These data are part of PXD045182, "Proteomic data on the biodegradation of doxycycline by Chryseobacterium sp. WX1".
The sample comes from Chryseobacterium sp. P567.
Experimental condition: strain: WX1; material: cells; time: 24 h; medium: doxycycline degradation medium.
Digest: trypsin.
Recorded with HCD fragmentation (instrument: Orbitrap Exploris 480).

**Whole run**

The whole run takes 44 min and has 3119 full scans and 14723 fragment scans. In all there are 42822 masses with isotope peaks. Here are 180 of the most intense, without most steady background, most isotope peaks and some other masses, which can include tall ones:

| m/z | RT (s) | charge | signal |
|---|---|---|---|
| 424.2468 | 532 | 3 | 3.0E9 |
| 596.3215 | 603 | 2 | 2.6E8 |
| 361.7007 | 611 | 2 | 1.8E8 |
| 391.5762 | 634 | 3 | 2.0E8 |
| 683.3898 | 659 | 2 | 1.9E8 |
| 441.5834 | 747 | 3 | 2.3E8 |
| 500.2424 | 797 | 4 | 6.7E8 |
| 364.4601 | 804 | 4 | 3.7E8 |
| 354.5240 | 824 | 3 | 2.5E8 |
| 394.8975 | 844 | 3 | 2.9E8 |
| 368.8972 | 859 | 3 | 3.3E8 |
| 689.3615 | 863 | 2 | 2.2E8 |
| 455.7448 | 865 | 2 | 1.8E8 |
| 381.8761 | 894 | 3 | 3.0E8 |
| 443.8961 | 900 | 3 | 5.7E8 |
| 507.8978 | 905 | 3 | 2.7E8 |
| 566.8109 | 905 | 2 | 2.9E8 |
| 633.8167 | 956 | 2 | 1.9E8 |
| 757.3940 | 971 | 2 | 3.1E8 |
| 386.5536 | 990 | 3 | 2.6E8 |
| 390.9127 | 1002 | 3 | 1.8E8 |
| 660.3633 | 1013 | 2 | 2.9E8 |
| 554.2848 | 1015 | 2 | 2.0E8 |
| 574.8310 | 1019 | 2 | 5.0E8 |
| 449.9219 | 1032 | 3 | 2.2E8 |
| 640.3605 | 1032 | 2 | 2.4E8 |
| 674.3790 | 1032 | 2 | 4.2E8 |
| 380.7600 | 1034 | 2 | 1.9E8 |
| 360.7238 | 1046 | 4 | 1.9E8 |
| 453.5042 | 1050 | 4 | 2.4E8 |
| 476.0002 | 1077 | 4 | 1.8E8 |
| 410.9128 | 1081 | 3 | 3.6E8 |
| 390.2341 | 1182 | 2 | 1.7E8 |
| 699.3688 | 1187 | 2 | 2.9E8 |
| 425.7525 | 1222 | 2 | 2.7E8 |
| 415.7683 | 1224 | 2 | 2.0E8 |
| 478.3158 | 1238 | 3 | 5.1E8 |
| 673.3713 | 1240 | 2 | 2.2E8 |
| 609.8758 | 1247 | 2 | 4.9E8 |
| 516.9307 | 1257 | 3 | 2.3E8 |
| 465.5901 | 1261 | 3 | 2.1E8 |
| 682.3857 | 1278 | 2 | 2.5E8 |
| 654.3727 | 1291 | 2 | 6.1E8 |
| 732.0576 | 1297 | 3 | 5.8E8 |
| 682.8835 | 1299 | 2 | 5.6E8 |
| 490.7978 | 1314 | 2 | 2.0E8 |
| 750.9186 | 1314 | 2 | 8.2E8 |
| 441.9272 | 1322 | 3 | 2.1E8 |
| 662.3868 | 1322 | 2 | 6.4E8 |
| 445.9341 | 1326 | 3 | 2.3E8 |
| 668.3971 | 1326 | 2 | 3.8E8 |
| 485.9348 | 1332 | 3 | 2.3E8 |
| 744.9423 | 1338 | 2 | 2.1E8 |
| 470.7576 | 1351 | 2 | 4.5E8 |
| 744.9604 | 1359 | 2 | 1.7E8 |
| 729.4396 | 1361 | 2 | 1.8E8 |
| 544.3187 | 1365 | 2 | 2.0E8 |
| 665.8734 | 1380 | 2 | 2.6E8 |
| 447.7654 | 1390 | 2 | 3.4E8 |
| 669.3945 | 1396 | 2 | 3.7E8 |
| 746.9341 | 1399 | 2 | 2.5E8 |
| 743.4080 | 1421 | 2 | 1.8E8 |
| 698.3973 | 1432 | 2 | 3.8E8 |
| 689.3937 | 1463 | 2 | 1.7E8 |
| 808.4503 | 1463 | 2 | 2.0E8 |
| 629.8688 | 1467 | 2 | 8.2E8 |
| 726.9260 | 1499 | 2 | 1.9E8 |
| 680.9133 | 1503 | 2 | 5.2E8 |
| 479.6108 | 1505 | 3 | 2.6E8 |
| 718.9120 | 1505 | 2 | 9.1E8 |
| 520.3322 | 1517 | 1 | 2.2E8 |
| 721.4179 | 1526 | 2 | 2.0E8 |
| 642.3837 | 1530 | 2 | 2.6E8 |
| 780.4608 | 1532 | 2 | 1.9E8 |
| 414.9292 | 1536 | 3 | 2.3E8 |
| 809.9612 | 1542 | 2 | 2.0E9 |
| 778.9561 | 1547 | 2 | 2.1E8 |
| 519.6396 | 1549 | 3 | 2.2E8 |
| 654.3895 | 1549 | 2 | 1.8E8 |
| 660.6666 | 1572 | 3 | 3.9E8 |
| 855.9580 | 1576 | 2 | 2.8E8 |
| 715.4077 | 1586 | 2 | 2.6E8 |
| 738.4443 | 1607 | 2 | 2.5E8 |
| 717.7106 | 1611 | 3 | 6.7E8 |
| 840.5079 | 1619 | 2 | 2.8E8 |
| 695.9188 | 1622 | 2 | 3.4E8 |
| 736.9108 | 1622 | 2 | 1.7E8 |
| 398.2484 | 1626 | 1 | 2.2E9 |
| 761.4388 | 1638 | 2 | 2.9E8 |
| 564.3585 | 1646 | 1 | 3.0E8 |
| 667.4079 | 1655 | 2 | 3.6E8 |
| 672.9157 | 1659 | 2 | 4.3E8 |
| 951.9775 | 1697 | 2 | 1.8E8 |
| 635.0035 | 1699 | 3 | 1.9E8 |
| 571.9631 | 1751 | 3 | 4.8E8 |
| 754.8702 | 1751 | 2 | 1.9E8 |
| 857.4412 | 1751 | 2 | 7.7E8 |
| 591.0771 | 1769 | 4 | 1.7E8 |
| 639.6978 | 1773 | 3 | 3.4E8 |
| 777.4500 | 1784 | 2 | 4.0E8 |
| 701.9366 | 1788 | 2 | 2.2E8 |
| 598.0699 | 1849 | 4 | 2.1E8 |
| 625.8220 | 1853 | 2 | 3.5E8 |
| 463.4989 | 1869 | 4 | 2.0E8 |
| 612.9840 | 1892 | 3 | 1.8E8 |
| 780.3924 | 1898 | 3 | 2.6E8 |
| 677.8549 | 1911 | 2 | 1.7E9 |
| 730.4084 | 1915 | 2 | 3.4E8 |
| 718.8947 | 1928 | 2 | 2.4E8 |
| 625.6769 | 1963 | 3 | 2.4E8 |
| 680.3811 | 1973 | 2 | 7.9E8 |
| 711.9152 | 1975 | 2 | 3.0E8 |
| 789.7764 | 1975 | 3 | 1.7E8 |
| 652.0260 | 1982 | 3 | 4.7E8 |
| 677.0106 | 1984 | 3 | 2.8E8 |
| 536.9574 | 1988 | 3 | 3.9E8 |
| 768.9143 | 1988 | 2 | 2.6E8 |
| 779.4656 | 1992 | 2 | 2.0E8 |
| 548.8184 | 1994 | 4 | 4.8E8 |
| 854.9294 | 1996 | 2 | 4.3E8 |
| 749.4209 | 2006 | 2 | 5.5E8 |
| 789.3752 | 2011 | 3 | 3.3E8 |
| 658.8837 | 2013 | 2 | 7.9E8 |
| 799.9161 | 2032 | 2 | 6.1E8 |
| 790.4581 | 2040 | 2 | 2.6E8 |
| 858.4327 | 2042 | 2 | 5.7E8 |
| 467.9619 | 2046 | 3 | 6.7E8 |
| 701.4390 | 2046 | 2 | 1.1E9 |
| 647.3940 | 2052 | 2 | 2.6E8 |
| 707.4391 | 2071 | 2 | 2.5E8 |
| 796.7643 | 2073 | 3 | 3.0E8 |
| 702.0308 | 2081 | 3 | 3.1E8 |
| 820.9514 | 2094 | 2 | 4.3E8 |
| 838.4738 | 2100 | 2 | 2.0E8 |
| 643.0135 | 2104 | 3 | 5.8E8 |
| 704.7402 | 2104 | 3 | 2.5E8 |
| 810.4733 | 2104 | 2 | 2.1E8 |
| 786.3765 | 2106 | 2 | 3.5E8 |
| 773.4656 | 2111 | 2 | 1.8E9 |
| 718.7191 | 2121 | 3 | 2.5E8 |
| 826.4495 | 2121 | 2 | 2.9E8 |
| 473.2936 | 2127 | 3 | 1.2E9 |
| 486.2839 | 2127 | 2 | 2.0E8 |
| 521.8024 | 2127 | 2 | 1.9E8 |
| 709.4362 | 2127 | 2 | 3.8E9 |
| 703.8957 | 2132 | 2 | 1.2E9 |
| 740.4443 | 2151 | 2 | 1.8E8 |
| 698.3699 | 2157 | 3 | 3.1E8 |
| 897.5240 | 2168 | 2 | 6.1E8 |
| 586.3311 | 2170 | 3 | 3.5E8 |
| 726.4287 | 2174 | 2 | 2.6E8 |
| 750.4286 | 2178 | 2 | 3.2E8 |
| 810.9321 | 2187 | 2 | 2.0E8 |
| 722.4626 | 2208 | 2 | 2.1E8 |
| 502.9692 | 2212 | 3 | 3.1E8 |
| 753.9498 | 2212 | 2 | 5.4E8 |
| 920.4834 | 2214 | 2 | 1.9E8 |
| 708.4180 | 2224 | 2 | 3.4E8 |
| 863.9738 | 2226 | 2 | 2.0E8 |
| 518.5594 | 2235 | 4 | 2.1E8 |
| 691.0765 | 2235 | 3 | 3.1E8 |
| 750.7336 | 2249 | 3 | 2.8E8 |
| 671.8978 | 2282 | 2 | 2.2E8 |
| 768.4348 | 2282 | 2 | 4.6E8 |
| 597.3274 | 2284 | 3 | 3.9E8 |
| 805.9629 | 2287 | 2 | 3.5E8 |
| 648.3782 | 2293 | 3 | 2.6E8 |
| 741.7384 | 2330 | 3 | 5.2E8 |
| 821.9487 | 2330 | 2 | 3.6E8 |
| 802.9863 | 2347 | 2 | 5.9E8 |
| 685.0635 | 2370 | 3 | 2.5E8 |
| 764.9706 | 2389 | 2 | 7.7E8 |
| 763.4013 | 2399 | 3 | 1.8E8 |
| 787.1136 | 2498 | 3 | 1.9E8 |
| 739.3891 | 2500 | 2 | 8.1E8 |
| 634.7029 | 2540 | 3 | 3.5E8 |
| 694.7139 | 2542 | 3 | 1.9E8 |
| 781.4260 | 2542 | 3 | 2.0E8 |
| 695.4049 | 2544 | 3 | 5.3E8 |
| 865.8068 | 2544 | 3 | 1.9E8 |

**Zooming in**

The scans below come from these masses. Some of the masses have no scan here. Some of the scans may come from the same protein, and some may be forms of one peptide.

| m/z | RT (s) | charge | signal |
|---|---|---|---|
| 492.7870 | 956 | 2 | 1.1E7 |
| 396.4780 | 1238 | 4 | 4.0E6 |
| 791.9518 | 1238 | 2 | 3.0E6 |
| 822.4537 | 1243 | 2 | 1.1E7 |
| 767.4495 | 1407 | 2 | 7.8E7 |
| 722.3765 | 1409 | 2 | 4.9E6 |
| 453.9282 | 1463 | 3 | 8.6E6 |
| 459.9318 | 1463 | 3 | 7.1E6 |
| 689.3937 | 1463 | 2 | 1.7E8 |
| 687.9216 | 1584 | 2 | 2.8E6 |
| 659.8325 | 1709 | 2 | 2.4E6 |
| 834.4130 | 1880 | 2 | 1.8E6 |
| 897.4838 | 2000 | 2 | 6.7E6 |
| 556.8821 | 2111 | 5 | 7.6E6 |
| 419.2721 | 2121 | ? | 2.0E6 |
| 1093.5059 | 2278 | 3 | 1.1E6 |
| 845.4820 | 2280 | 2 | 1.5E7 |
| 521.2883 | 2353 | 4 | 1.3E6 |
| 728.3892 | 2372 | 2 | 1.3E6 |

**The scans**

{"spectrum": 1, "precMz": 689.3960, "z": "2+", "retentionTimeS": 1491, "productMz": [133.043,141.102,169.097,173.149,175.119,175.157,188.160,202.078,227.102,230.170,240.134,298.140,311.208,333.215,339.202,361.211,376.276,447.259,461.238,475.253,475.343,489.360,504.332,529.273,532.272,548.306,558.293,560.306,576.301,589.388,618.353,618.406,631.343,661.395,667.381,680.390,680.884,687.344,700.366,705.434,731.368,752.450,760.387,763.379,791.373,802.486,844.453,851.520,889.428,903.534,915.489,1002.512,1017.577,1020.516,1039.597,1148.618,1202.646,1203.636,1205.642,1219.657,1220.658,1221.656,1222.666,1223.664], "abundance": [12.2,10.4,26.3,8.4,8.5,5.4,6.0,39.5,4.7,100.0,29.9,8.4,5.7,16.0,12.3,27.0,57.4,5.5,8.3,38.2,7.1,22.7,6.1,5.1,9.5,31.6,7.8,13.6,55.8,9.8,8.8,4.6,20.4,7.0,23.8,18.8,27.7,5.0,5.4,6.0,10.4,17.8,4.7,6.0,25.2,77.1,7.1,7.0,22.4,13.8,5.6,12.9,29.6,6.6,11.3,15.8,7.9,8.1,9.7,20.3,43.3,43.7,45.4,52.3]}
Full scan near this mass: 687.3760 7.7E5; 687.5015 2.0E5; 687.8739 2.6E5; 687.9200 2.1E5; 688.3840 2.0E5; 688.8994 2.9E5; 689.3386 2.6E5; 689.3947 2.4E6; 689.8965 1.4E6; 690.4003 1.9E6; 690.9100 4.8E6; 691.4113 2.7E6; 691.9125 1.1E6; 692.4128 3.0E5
Peak assignments:
376.276  y1
489.360  y2
618.406  y3
705.434  y4
802.486  y5
903.534  y6
1017.577  y7
361.211  b1
475.253  b2
576.301  b3
760.387  b5
889.428  b6
1002.512  b7
558.293  b3-18
333.215  a1
447.259  a2
548.306  a3
680.390  parent-18^2
680.884  parent-17^2
230.170  whole tag
What it could be:
1. [+229.1629]-MNTPSELK[+229.1629] (prob. 0.99)
Protein: Glycine cleavage system H protein (gcvH, A0A1Z3W7W9, Chryseobacterium indologenes)

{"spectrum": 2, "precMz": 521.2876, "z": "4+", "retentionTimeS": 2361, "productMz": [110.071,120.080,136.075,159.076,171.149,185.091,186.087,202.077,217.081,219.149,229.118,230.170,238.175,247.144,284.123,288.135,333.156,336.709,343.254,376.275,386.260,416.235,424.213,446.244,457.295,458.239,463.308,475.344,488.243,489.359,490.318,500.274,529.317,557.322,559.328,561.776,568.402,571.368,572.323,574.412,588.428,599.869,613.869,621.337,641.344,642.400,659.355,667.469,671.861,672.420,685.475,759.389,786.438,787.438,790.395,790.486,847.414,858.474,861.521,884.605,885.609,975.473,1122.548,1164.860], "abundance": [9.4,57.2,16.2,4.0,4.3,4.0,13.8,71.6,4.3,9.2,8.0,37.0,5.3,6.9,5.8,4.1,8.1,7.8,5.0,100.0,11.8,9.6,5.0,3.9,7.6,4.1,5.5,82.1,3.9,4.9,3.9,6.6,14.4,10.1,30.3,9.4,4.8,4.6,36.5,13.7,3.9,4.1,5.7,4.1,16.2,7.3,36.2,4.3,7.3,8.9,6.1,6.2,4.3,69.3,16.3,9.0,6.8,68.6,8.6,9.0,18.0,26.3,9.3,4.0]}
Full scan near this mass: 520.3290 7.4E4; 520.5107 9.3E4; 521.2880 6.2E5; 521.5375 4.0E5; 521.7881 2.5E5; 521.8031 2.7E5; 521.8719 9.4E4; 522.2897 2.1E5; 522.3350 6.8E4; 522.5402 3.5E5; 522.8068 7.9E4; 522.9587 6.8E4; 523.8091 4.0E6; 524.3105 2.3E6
Peak assignments:
376.275  y1
475.344  y2
238.175  y2^2
574.412  y3
790.486  y5
861.521  y6
343.254  b1
457.295  b2
572.323  b3
659.355  b4
790.395  b5
847.414  b6
975.473  b7
1122.548  b8
641.344  b4-18
159.076  internal AS
186.087  internal GQ
217.081  internal SE
219.149  internal FV-28
229.118  internal EV
247.144  internal FV
333.156  internal GQF
120.080  F immonium
230.170  whole tag
What it could be:
1. [+229.1629]-LNDSMGQFVASEVVK[+229.1629] (prob. 0.99)
Protein: Nucleotide sugar dehydrogenase (EU348_16750, A0A411DQT2, Chryseobacterium indologenes)

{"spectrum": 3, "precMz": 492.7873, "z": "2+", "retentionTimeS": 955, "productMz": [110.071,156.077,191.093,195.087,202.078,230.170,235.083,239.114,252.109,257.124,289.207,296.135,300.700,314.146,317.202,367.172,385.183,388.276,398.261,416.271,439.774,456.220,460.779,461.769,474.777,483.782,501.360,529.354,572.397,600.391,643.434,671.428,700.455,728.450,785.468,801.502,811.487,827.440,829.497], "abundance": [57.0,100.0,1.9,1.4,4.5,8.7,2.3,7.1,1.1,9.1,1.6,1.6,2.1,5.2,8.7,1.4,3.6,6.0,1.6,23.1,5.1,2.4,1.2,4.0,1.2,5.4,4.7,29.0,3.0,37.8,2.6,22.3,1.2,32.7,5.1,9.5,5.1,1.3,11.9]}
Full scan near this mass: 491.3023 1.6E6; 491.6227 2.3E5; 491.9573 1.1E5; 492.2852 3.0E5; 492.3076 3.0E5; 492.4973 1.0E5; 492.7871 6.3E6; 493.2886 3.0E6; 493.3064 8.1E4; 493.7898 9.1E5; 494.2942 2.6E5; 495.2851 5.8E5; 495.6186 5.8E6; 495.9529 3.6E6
Peak assignments:
156.077  y1
257.124  y2
314.146  y3
385.183  y4
456.220  y5
317.202  b1
416.271  b2
529.354  b3
600.391  b4
671.428  b5
728.450  b6
829.497  b7
239.114  y2-18
296.135  y3-18
367.172  y4-18
398.261  b2-18
811.487  b7-18
289.207  a1
388.276  a2
501.360  a3
572.397  a4
643.434  a5
700.455  a6
801.502  a7
483.782  parent-18^2
110.071  H immonium
230.170  whole tag
What it could be:
1. [+229.1629]-SVIAAGTH (prob. 0.99)
Protein: Nucleotide sugar dehydrogenase (EU348_16750, A0A411DQT2, Chryseobacterium indologenes)

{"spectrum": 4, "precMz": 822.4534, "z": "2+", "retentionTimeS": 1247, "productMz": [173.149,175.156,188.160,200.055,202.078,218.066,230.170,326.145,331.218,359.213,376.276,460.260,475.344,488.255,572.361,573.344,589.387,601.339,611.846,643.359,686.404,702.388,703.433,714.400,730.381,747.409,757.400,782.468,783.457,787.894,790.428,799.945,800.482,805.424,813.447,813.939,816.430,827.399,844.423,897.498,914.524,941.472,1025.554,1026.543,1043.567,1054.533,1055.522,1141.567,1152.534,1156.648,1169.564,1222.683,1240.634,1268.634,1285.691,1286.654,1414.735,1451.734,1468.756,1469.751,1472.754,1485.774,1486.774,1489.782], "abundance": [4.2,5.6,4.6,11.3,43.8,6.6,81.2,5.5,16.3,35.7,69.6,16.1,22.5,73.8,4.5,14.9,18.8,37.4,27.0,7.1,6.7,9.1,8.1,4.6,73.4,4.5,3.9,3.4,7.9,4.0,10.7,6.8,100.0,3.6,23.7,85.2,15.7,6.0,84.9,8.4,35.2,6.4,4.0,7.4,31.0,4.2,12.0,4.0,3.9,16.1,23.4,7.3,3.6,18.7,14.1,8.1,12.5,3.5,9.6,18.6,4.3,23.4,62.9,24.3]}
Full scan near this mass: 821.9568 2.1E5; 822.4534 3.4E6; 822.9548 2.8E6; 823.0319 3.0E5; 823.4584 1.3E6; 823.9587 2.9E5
Peak assignments:
376.276  y1
475.344  y2
589.387  y3
703.433  y4
800.482  y5
914.524  y6
1043.567  y7
1156.648  y8
1285.691  y9
359.213  b1
488.255  b2
601.339  b3
730.381  b4
844.423  b5
941.472  b6
1055.522  b7
1169.564  b8
1268.634  b9
572.361  y3-17
686.404  y4-17
783.457  y5-17
897.498  y6-17
1025.554  y7-18
1026.543  y7-17
827.399  b5-17
1152.534  b8-17
331.218  a1
460.260  a2
573.344  a3
702.388  a4
816.430  a5
1141.567  a8
1240.634  a9
813.447  parent-18^2
813.939  parent-17^2
326.145  internal NPN
230.170  whole tag
What it could be:
1. [+229.1629]-EEIENPNNVK[+229.1629] (prob. 0.99)
Protein: 3-deoxy-manno-octulosonate cytidylyltransferase (kdsB, A0AAD0YUQ7, Chryseobacterium indologenes)

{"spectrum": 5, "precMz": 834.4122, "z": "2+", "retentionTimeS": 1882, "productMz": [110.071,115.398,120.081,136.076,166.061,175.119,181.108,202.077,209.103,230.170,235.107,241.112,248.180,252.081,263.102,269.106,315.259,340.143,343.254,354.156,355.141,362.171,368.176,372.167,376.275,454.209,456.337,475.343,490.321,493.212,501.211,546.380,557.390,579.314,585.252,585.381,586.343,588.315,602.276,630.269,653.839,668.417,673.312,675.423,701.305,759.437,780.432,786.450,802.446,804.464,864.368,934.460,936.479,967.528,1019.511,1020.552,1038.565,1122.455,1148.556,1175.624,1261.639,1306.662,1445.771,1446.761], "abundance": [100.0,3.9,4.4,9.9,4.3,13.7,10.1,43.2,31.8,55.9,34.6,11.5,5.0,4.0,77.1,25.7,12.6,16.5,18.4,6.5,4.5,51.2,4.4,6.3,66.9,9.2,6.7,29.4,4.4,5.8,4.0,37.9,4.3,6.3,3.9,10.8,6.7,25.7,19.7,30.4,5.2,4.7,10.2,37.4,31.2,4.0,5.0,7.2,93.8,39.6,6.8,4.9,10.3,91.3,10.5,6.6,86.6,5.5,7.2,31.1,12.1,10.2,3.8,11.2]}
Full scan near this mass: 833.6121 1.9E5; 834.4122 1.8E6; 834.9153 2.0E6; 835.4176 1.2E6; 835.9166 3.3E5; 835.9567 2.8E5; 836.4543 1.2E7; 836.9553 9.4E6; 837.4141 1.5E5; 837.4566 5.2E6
Peak assignments:
376.275  y1
475.343  y2
546.380  y3
675.423  y4
804.464  y5
967.528  y6
1038.565  y7
1175.624  y8
588.315  y8^2
1306.662  y9
653.839  y9^2
263.102  b2
362.171  b3
493.212  b4
630.269  b5
701.305  b6
864.368  b7
1122.455  b9
786.450  y5-18
1020.552  y7-18
579.314  y8-18^2
235.107  a2
602.276  a5
673.312  a6
181.108  internal HA-28
209.103  internal HA
241.112  internal MH-28
269.106  internal MH
340.143  internal MHA
368.176  internal VMH
372.167  internal HAY
501.211  internal HAYE
110.071  H immonium
120.081  F immonium
136.076  Y immonium
230.170  whole tag
What it could be:
1. DFVMHAYEEAVK[+229.1629] (prob. 0.90)
Protein: S-adenosylmethionine:tRNA ribosyltransferase-isomerase (queA, A0A0N0ZZZ8, Chryseobacterium indologenes)

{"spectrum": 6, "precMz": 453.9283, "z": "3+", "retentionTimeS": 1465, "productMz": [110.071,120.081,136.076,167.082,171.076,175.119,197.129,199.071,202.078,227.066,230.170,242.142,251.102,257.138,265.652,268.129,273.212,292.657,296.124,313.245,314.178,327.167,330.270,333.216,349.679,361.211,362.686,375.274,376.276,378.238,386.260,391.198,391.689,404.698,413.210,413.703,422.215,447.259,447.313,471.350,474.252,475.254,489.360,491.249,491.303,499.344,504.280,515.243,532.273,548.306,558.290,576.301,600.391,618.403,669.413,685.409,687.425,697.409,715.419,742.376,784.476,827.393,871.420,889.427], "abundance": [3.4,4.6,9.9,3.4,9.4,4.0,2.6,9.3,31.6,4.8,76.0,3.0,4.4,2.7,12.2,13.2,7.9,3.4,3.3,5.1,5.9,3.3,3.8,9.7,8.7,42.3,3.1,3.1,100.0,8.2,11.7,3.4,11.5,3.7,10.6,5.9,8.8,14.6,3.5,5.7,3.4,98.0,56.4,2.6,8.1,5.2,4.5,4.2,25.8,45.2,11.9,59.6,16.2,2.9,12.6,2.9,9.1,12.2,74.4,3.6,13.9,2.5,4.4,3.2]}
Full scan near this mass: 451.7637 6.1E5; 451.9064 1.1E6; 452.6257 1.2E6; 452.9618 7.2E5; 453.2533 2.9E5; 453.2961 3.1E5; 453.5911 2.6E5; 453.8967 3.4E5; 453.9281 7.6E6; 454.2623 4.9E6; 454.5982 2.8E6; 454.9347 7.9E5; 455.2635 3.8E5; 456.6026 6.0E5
Compared with scan 1, this peptide measures about 18.01 Da lighter. Recurring here: scan 1's b1, b2, b3, y1, y2 and y3. Moved by the same mass: scan 1's b5 to 742.376, b6 to 871.420, y4 to 687.425, y5 to 784.476.
Peak assignments:
376.276  y1
489.360  y2
618.403  y3
687.425  y4
784.476  y5
361.211  b1
475.254  b2
576.301  b3
742.376  b5
871.420  b6
471.350  y2-18
600.391  y3-18
669.413  y4-18
558.290  b3-18
333.216  a1
447.259  a2
548.306  a3
167.082  internal PS[-18.0106]
171.076  internal S[-18.0106]E-28
199.071  internal S[-18.0106]E
268.129  internal TPS[-18.0106]
296.124  internal PS[-18.0106]E
230.170  whole tag
What it could be:
1. [+229.1629]-MNTPS[-18.0106]ELK[+229.1629] (prob. 0.85)
2. [+229.1629]-MNTPSE[-18.0106]LK[+229.1629] (prob. 0.05)
Positional isomers that this scan does not fully resolve.
Protein: Glycine cleavage system H protein (gcvH, A0A1Z3W7W9, Chryseobacterium indologenes)

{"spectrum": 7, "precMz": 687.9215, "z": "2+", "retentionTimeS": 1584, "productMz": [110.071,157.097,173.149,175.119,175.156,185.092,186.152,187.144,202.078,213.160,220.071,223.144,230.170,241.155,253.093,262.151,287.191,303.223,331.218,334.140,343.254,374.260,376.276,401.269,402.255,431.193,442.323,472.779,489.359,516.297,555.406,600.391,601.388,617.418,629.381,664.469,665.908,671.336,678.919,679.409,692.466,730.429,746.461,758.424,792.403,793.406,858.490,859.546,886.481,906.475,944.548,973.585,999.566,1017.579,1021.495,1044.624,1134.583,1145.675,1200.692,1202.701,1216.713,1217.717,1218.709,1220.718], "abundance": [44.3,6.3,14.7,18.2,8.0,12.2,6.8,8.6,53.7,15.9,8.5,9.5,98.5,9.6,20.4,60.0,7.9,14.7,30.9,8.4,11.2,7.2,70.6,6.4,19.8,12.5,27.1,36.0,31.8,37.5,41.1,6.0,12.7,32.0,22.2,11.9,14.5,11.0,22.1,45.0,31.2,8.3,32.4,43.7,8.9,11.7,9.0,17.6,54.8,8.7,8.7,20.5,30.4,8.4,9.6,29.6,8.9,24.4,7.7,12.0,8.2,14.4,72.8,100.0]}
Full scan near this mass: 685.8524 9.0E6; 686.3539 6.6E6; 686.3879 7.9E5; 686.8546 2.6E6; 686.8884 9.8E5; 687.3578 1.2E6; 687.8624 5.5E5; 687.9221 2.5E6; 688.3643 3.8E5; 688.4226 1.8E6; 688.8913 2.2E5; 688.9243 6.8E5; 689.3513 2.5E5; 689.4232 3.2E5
Peak assignments:
376.276  y1
489.359  y2
617.418  y3
746.461  y4
859.546  y5
973.585  y6
1044.624  y7
331.218  b1
402.255  b2
516.297  b3
629.381  b4
758.424  b5
886.481  b6
999.566  b7
600.391  y3-17
303.223  a1
374.260  a2
601.388  a4
730.429  a5
858.490  a6
678.919  parent-18^2
679.409  parent-17^2
230.170  whole tag
What it could be:
1. [+229.1629]-TANLEQIK[+229.1629] (prob. 0.99)
Protein: Probable transaldolase (fsa, A0A1Z3W122, Chryseobacterium indologenes)

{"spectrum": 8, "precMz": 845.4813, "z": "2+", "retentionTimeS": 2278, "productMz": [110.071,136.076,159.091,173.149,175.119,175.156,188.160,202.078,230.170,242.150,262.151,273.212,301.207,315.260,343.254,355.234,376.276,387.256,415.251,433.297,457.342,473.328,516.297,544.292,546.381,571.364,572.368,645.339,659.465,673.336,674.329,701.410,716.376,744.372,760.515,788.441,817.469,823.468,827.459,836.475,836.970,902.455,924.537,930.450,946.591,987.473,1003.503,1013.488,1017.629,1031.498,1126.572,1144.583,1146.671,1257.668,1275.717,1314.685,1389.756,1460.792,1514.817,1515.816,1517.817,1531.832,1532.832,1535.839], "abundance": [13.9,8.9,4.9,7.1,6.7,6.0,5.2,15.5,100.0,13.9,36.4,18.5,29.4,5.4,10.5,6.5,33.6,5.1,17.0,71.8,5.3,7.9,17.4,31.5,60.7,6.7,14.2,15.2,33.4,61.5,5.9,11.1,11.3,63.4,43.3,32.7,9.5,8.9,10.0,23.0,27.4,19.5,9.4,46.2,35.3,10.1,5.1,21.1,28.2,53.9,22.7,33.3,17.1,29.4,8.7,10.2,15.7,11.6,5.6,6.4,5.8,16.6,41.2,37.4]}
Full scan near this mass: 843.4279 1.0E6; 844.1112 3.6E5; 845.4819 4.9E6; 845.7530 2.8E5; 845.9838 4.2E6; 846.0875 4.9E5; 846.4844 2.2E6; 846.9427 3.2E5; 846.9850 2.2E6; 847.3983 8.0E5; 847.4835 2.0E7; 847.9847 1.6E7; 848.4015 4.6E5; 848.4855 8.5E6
Peak assignments:
376.276  y1
433.297  y2
546.381  y3
659.465  y4
760.515  y5
946.591  y6
1017.629  y7
1146.671  y8
1275.717  y9
1389.756  y10
301.207  b1
415.251  b2
544.292  b3
673.336  b4
744.372  b5
930.450  b6
1031.498  b7
1144.583  b8
1257.668  b9
1314.685  b10
1013.488  b7-18
1126.572  b8-18
273.212  a1
387.256  a2
516.297  a3
645.339  a4
716.376  a5
902.455  a6
1003.503  a7
836.475  parent-18^2
836.970  parent-17^2
159.091  W immonium
230.170  whole tag
What it could be:
1. [+229.1629]-ANEEAWTILGK[+229.1629] (prob. 0.99)
Protein: Twin-arginine translocation signal domain-containing protein (EG352_22210, A0AAD0YWA5, Chryseobacterium indologenes)

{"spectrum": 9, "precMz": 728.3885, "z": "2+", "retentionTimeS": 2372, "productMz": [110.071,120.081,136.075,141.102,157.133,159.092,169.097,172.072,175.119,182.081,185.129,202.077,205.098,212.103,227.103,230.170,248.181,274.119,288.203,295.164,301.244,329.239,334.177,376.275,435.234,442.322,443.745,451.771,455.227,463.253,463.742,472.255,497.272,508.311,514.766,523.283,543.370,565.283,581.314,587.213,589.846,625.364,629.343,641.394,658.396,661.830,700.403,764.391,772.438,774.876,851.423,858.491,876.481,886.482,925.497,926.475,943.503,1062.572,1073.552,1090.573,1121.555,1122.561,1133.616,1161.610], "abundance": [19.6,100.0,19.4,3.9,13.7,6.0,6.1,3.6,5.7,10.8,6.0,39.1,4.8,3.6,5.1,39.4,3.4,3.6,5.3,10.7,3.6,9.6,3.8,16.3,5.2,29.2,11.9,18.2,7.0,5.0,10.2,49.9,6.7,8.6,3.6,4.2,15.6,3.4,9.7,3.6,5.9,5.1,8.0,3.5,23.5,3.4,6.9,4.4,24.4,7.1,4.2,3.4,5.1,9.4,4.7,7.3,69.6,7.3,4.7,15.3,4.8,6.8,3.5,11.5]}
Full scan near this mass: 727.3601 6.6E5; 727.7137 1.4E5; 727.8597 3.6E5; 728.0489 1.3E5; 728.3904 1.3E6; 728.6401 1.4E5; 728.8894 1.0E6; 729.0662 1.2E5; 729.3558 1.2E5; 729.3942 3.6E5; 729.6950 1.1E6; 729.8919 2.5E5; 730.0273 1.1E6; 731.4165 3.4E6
Peak assignments:
182.081  y1
295.164  y2
329.239  b1
442.322  b2
543.370  b3
658.396  b4
772.438  b5
886.482  b6
943.503  b7
1090.573  b8
1161.610  b9
925.497  b7-18
926.475  b7-17
1073.552  b8-17
301.244  a1
858.491  a6
1062.572  a8
1133.616  a9
157.133  internal AL-28
172.072  internal NG
185.129  internal AL
205.098  internal GF
120.081  F immonium
136.075  Y immonium
230.170  whole tag
What it could be:
1. [+229.1629]-VITDNNGFALY (prob. 0.99)
Protein: 3-deoxy-manno-octulosonate cytidylyltransferase (kdsB, A0AAD0YUQ7, Chryseobacterium indologenes)

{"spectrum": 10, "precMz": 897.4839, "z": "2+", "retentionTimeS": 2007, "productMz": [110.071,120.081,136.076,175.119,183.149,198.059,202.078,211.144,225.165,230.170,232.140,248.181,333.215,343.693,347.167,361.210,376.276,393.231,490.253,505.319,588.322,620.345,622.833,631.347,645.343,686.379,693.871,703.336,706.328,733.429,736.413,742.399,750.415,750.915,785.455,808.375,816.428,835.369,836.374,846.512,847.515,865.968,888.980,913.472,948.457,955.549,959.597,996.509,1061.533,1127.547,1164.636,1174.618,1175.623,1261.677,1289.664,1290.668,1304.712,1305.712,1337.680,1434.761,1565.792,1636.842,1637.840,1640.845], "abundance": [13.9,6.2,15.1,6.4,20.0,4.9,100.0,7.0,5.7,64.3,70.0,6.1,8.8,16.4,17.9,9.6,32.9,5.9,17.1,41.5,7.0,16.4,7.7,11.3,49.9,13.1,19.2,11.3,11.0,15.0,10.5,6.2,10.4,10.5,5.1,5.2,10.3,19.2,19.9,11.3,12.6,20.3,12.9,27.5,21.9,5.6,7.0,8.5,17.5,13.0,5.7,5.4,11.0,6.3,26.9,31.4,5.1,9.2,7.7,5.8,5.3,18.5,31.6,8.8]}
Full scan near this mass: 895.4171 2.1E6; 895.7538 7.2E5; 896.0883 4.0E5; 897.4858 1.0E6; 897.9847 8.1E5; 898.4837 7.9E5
Peak assignments:
376.276  y1
505.319  y2
620.345  y3
733.429  y4
846.512  y5
959.597  y6
1304.712  y9
361.210  b1
490.253  b2
706.328  b4
835.369  b5
948.457  b6
1061.533  b7
1174.618  b8
333.215  a1
230.170  whole tag
836.374  b5 13C
What it could be:
1. [+229.1629]-MESEEIIIDEK[+229.1629] (prob. 0.99)
Protein: S-adenosylmethionine:tRNA ribosyltransferase-isomerase (queA, A0A0N0ZZZ8, Chryseobacterium indologenes)

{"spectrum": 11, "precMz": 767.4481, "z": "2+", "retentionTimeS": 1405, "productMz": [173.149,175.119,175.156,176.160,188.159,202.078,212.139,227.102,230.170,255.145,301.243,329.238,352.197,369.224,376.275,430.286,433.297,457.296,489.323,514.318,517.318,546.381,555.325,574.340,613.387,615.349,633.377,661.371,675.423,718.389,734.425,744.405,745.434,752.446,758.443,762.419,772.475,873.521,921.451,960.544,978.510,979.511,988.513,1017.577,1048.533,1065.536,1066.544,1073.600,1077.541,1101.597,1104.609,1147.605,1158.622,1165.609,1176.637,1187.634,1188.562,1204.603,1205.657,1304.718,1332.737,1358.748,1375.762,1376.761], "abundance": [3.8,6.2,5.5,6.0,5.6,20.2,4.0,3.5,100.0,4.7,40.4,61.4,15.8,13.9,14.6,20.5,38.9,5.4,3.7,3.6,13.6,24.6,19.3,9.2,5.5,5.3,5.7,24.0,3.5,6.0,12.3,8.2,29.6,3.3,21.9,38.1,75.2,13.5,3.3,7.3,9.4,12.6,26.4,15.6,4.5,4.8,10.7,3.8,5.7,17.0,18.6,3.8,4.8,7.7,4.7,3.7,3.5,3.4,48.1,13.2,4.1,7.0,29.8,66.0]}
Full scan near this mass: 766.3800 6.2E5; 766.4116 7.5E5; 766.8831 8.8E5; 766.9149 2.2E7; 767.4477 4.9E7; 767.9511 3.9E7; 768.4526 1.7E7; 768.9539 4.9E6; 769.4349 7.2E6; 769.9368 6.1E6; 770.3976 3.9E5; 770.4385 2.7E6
Peak assignments:
376.275  y1
433.297  y2
546.381  y3
675.423  y4
772.475  y5
873.521  y6
1017.577  y8
1104.609  y9
1205.657  y10
329.238  b1
430.286  b2
517.318  b3
574.340  b4
661.371  b5
762.419  b6
988.513  b8
1101.597  b9
1158.622  b10
744.405  b6-18
301.243  a1
489.323  a3
633.377  a5
734.425  a6
1073.600  a9
758.443  parent-18^2
227.102  internal PE
230.170  whole tag
What it could be:
1. [+229.1629]-VTSGSTPEIGK[+229.1629] (prob. 0.99)
Protein: Nucleotide sugar dehydrogenase (EU348_16750, A0A411DQT2, Chryseobacterium indologenes)
Probable second peptide in the scan: [+229.1629]-VQGVSYDSVPPR/2 at m/z 766.92, with y1 175.119, y3 369.224, b2 457.296, b3 514.318, y5 555.325, b4 613.387, b7 978.510, b8 1065.536

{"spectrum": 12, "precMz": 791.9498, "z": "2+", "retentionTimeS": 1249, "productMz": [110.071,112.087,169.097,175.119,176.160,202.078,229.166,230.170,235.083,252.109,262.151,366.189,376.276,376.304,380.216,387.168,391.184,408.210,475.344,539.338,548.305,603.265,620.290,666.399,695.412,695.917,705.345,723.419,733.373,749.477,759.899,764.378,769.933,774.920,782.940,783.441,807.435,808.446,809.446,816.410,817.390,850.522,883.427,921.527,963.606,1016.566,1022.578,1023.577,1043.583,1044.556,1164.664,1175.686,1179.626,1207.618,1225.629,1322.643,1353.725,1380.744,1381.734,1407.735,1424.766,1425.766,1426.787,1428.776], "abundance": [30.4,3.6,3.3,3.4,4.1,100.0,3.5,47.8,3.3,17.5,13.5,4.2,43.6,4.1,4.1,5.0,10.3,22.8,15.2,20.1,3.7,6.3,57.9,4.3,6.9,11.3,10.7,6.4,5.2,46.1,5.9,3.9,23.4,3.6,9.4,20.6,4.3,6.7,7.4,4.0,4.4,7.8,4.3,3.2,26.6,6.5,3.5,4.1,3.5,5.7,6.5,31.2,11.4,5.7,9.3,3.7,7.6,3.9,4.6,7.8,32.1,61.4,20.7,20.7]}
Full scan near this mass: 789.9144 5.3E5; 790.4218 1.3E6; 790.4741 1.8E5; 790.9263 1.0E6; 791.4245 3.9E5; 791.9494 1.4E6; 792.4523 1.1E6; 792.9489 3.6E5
Peak assignments:
376.276  y1
539.338  y2
749.477  y4
850.522  y5
963.606  y6
1175.686  y8
666.399  y9^2
723.419  y10^2
252.109  b2
408.210  b3
620.290  b5
733.373  b6
1044.556  b9
1207.618  b10
235.083  b2-17
391.184  b3-17
603.265  b5-17
816.410  b7-18
817.390  b7-17
380.216  a3
1016.566  a9
1179.626  a10
782.940  parent-18^2
783.441  parent-17^2
110.071  H immonium
112.087  R-17 immonium
230.170  whole tag
What it could be:
1. HNRPDLTPLYK[+229.1629] (prob. 0.99)
Protein: Nucleotide sugar dehydrogenase (EU348_16750, A0A411DQT2, Chryseobacterium indologenes)

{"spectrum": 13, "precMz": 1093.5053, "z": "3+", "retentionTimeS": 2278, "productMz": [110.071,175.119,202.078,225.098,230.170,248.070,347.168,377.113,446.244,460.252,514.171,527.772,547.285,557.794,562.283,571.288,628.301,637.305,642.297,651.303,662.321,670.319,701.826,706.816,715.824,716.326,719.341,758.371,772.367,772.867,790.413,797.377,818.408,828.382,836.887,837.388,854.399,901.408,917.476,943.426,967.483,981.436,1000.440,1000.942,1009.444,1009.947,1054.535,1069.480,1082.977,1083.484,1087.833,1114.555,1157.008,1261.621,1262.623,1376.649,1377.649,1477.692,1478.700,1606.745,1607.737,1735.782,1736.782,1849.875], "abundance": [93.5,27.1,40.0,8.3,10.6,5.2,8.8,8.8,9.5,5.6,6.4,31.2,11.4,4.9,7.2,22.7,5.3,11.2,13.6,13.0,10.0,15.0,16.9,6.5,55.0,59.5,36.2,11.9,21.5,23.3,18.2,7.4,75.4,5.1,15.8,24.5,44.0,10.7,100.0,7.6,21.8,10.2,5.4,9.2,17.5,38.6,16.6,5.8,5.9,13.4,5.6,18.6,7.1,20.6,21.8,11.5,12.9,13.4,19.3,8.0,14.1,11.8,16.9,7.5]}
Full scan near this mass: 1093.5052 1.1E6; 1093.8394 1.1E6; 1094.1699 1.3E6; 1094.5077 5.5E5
Peak assignments:
175.119  y1
347.168  y3
460.252  y4
547.285  y5
797.377  y7
854.399  y8
967.483  y9
1114.555  y10
1261.621  y11
1376.649  y12
1477.692  y13
1606.745  y14
1735.782  y15
1069.480  y18^2
446.244  b2
662.321  b4
719.341  b5
818.408  b6
917.476  b7
1054.535  b8
527.772  b8^2
571.288  b9^2
651.303  b10^2
715.824  b11^2
772.367  b12^2
836.887  b13^2
901.408  b14^2
1009.444  b16^2
1082.977  b17^2
562.283  b9-18^2
642.297  b10-18^2
706.816  b11-18^2
1000.440  b16-18^2
790.413  a6
1087.833  parent-17^3
225.098  internal HS
248.070  internal SC[+57.0215]
377.113  internal SC[+57.0215]E
514.171  internal HSC[+57.0215]E
110.071  H immonium
230.170  whole tag
716.326  b11^2 13C
772.867  b12^2 13C
837.388  b13^2 13C
1000.942  b16-18^2 13C
1009.947  b16^2 13C
1083.484  b17^2 13C
1262.623  y11 13C
1377.649  y12 13C
1478.700  y13 13C
1607.737  y14 13C
1736.782  y15 13C
What it could be:
1. [+229.1629]-SESEGVVHSC[+57.0215]EIEETDFFIGSYSIGDR (prob. 0.99)
Protein: Threonylcarbamoyladenosine tRNA methylthiotransferase MtaB (mtaB, A0A411DPW4, Chryseobacterium indologenes)

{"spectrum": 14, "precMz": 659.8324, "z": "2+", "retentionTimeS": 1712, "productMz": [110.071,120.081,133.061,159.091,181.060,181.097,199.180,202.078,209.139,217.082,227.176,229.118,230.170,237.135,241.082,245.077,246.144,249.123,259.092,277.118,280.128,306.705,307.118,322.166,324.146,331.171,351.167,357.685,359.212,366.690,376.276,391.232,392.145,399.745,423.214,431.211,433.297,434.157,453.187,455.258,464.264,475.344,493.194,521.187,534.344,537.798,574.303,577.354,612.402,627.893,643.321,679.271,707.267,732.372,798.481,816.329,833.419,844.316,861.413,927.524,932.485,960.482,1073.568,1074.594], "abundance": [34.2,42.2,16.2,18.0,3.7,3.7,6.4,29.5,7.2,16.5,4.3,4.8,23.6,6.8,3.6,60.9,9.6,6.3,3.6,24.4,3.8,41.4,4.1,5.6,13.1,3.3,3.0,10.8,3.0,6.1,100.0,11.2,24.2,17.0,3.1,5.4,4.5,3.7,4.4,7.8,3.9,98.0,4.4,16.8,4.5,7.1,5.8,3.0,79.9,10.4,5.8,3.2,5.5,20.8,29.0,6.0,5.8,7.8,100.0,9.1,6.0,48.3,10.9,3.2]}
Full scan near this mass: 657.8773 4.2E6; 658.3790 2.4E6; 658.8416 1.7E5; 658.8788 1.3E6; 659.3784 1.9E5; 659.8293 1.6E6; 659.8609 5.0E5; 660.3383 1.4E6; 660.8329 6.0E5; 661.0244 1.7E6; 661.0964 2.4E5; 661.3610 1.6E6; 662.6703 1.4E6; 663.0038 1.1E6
Peak assignments:
376.276  y1
475.344  y2
612.402  y3
798.481  y4
399.745  y4^2
927.524  y5
464.264  y5^2
1074.594  y6
537.798  y6^2
245.077  b2
392.145  b3
521.187  b4
707.267  b5
391.232  y4-17^2
455.258  y5-18^2
217.082  a2
493.194  a4
679.271  a5
209.139  internal HV-28
237.135  internal HV
249.123  internal EF-28
277.118  internal EF
324.146  internal WH
423.214  internal WHV
453.187  internal EWH
110.071  H immonium
120.081  F immonium
159.091  W immonium
230.170  whole tag
What it could be:
1. DEFEWHVK[+229.1629] (prob. 0.99)
Protein: NADH-quinone oxidoreductase subunit F (AOB46_18555, A0A0N0IUK7, Chryseobacterium indologenes)

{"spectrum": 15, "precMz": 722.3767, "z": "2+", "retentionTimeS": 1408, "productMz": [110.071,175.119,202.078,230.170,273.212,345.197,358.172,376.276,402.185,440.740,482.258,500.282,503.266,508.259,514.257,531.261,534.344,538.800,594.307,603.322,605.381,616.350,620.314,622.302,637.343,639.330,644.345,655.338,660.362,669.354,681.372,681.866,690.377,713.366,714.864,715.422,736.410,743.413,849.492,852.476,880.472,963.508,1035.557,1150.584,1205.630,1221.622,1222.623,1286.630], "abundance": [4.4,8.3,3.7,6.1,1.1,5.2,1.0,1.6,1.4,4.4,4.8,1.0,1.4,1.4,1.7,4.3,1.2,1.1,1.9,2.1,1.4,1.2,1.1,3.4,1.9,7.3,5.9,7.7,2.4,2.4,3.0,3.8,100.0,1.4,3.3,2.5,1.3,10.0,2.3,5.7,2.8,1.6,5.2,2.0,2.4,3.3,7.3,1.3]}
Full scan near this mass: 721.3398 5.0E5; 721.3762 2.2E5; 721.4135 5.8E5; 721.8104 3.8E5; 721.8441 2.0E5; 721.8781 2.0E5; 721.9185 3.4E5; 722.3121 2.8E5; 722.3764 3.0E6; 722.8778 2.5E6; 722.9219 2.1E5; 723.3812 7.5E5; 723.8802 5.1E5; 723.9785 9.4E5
Peak assignments:
175.119  y1
345.197  b1
531.261  b3
644.345  b4
743.413  b5
880.472  b6
440.740  b6^2
514.257  b7^2
500.282  y4-64
637.343  y5-64
736.410  y6-64
849.492  y7-64
1035.557  y9-64
963.508  b7-64
1205.630  b9-64
503.266  a3
616.350  a4
715.422  a5
852.476  a6
690.377  parent-64^2
713.366  parent-18^2
110.071  H immonium
230.170  whole tag
What it could be:
1. [+229.1629]-DGELVHM[+15.9949]LER (prob. 0.99)
Protein: BrxA/BrxB family bacilliredoxin (EG352_14525, A0A1Z3W628, Chryseobacterium indologenes)

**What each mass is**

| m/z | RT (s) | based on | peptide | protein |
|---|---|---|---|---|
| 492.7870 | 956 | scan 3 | [+229.1629]-SVIAAGTH | Nucleotide sugar dehydrogenase (A0A411DQT2) |
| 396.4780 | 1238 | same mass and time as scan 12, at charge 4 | HNRPDLTPLYK[+229.1629] | Nucleotide sugar dehydrogenase (A0A411DQT2) |
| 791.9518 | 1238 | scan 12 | HNRPDLTPLYK[+229.1629] | Nucleotide sugar dehydrogenase (A0A411DQT2) |
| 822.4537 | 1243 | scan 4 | [+229.1629]-EEIENPNNVK[+229.1629] | kdsB |
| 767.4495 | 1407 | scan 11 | [+229.1629]-VTSGSTPEIGK[+229.1629] | Nucleotide sugar dehydrogenase (A0A411DQT2) |
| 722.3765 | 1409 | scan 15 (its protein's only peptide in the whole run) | [+229.1629]-DGELVHM[+15.9949]LER | BrxA/BrxB family bacilliredoxin (A0A1Z3W628) (rests on one peptide) |
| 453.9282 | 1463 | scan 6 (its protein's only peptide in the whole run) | [+229.1629]-MNTPS[-18.0106]ELK[+229.1629] (site uncertain) | gcvH (rests on one peptide) |
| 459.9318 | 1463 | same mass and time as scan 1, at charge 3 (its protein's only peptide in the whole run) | [+229.1629]-MNTPSELK[+229.1629] | gcvH (rests on one peptide) |
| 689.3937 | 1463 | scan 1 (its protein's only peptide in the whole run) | [+229.1629]-MNTPSELK[+229.1629] | gcvH (rests on one peptide) |
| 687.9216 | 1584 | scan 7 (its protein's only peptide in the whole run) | [+229.1629]-TANLEQIK[+229.1629] | fsa (rests on one peptide) |
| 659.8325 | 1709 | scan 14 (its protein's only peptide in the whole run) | DEFEWHVK[+229.1629] | NADH-quinone oxidoreductase subunit F (A0A0N0IUK7) (rests on one peptide) |
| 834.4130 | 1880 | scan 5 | DFVMHAYEEAVK[+229.1629] | queA |
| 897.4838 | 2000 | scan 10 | [+229.1629]-MESEEIIIDEK[+229.1629] | queA |
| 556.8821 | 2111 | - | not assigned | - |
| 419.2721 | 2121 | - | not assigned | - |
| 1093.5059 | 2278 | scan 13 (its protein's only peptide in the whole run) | [+229.1629]-SESEGVVHSC[+57.0215]EIEETDFFIGSYSIGDR | mtaB (rests on one peptide) |
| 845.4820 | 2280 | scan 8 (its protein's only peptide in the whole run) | [+229.1629]-ANEEAWTILGK[+229.1629] | Twin-arginine translocation signal domain-containing protein (A0AAD0YWA5) (rests on one peptide) |
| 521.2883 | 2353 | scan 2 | [+229.1629]-LNDSMGQFVASEVVK[+229.1629] | Nucleotide sugar dehydrogenase (A0A411DQT2) |
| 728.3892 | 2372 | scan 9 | [+229.1629]-VITDNNGFALY | kdsB |

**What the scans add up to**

- Scans 2, 3, 11 and 12: 4 peptides of Nucleotide sugar dehydrogenase (EU348_16750, A0A411DQT2, Chryseobacterium indologenes). These scans cover residues 100-110, 180-190, 198-205 and 298-312 of its 431 residues.
- Scans 4 and 9: 2 peptides of 3-deoxy-manno-octulosonate cytidylyltransferase (kdsB, A0AAD0YUQ7, Chryseobacterium indologenes). These scans cover residues 134-154 of its 240 residues.
- Scans 5 and 10: 2 peptides of S-adenosylmethionine:tRNA ribosyltransferase-isomerase (queA, A0A0N0ZZZ8, Chryseobacterium indologenes). These scans cover residues 232-242 and 323-334 of its 349 residues.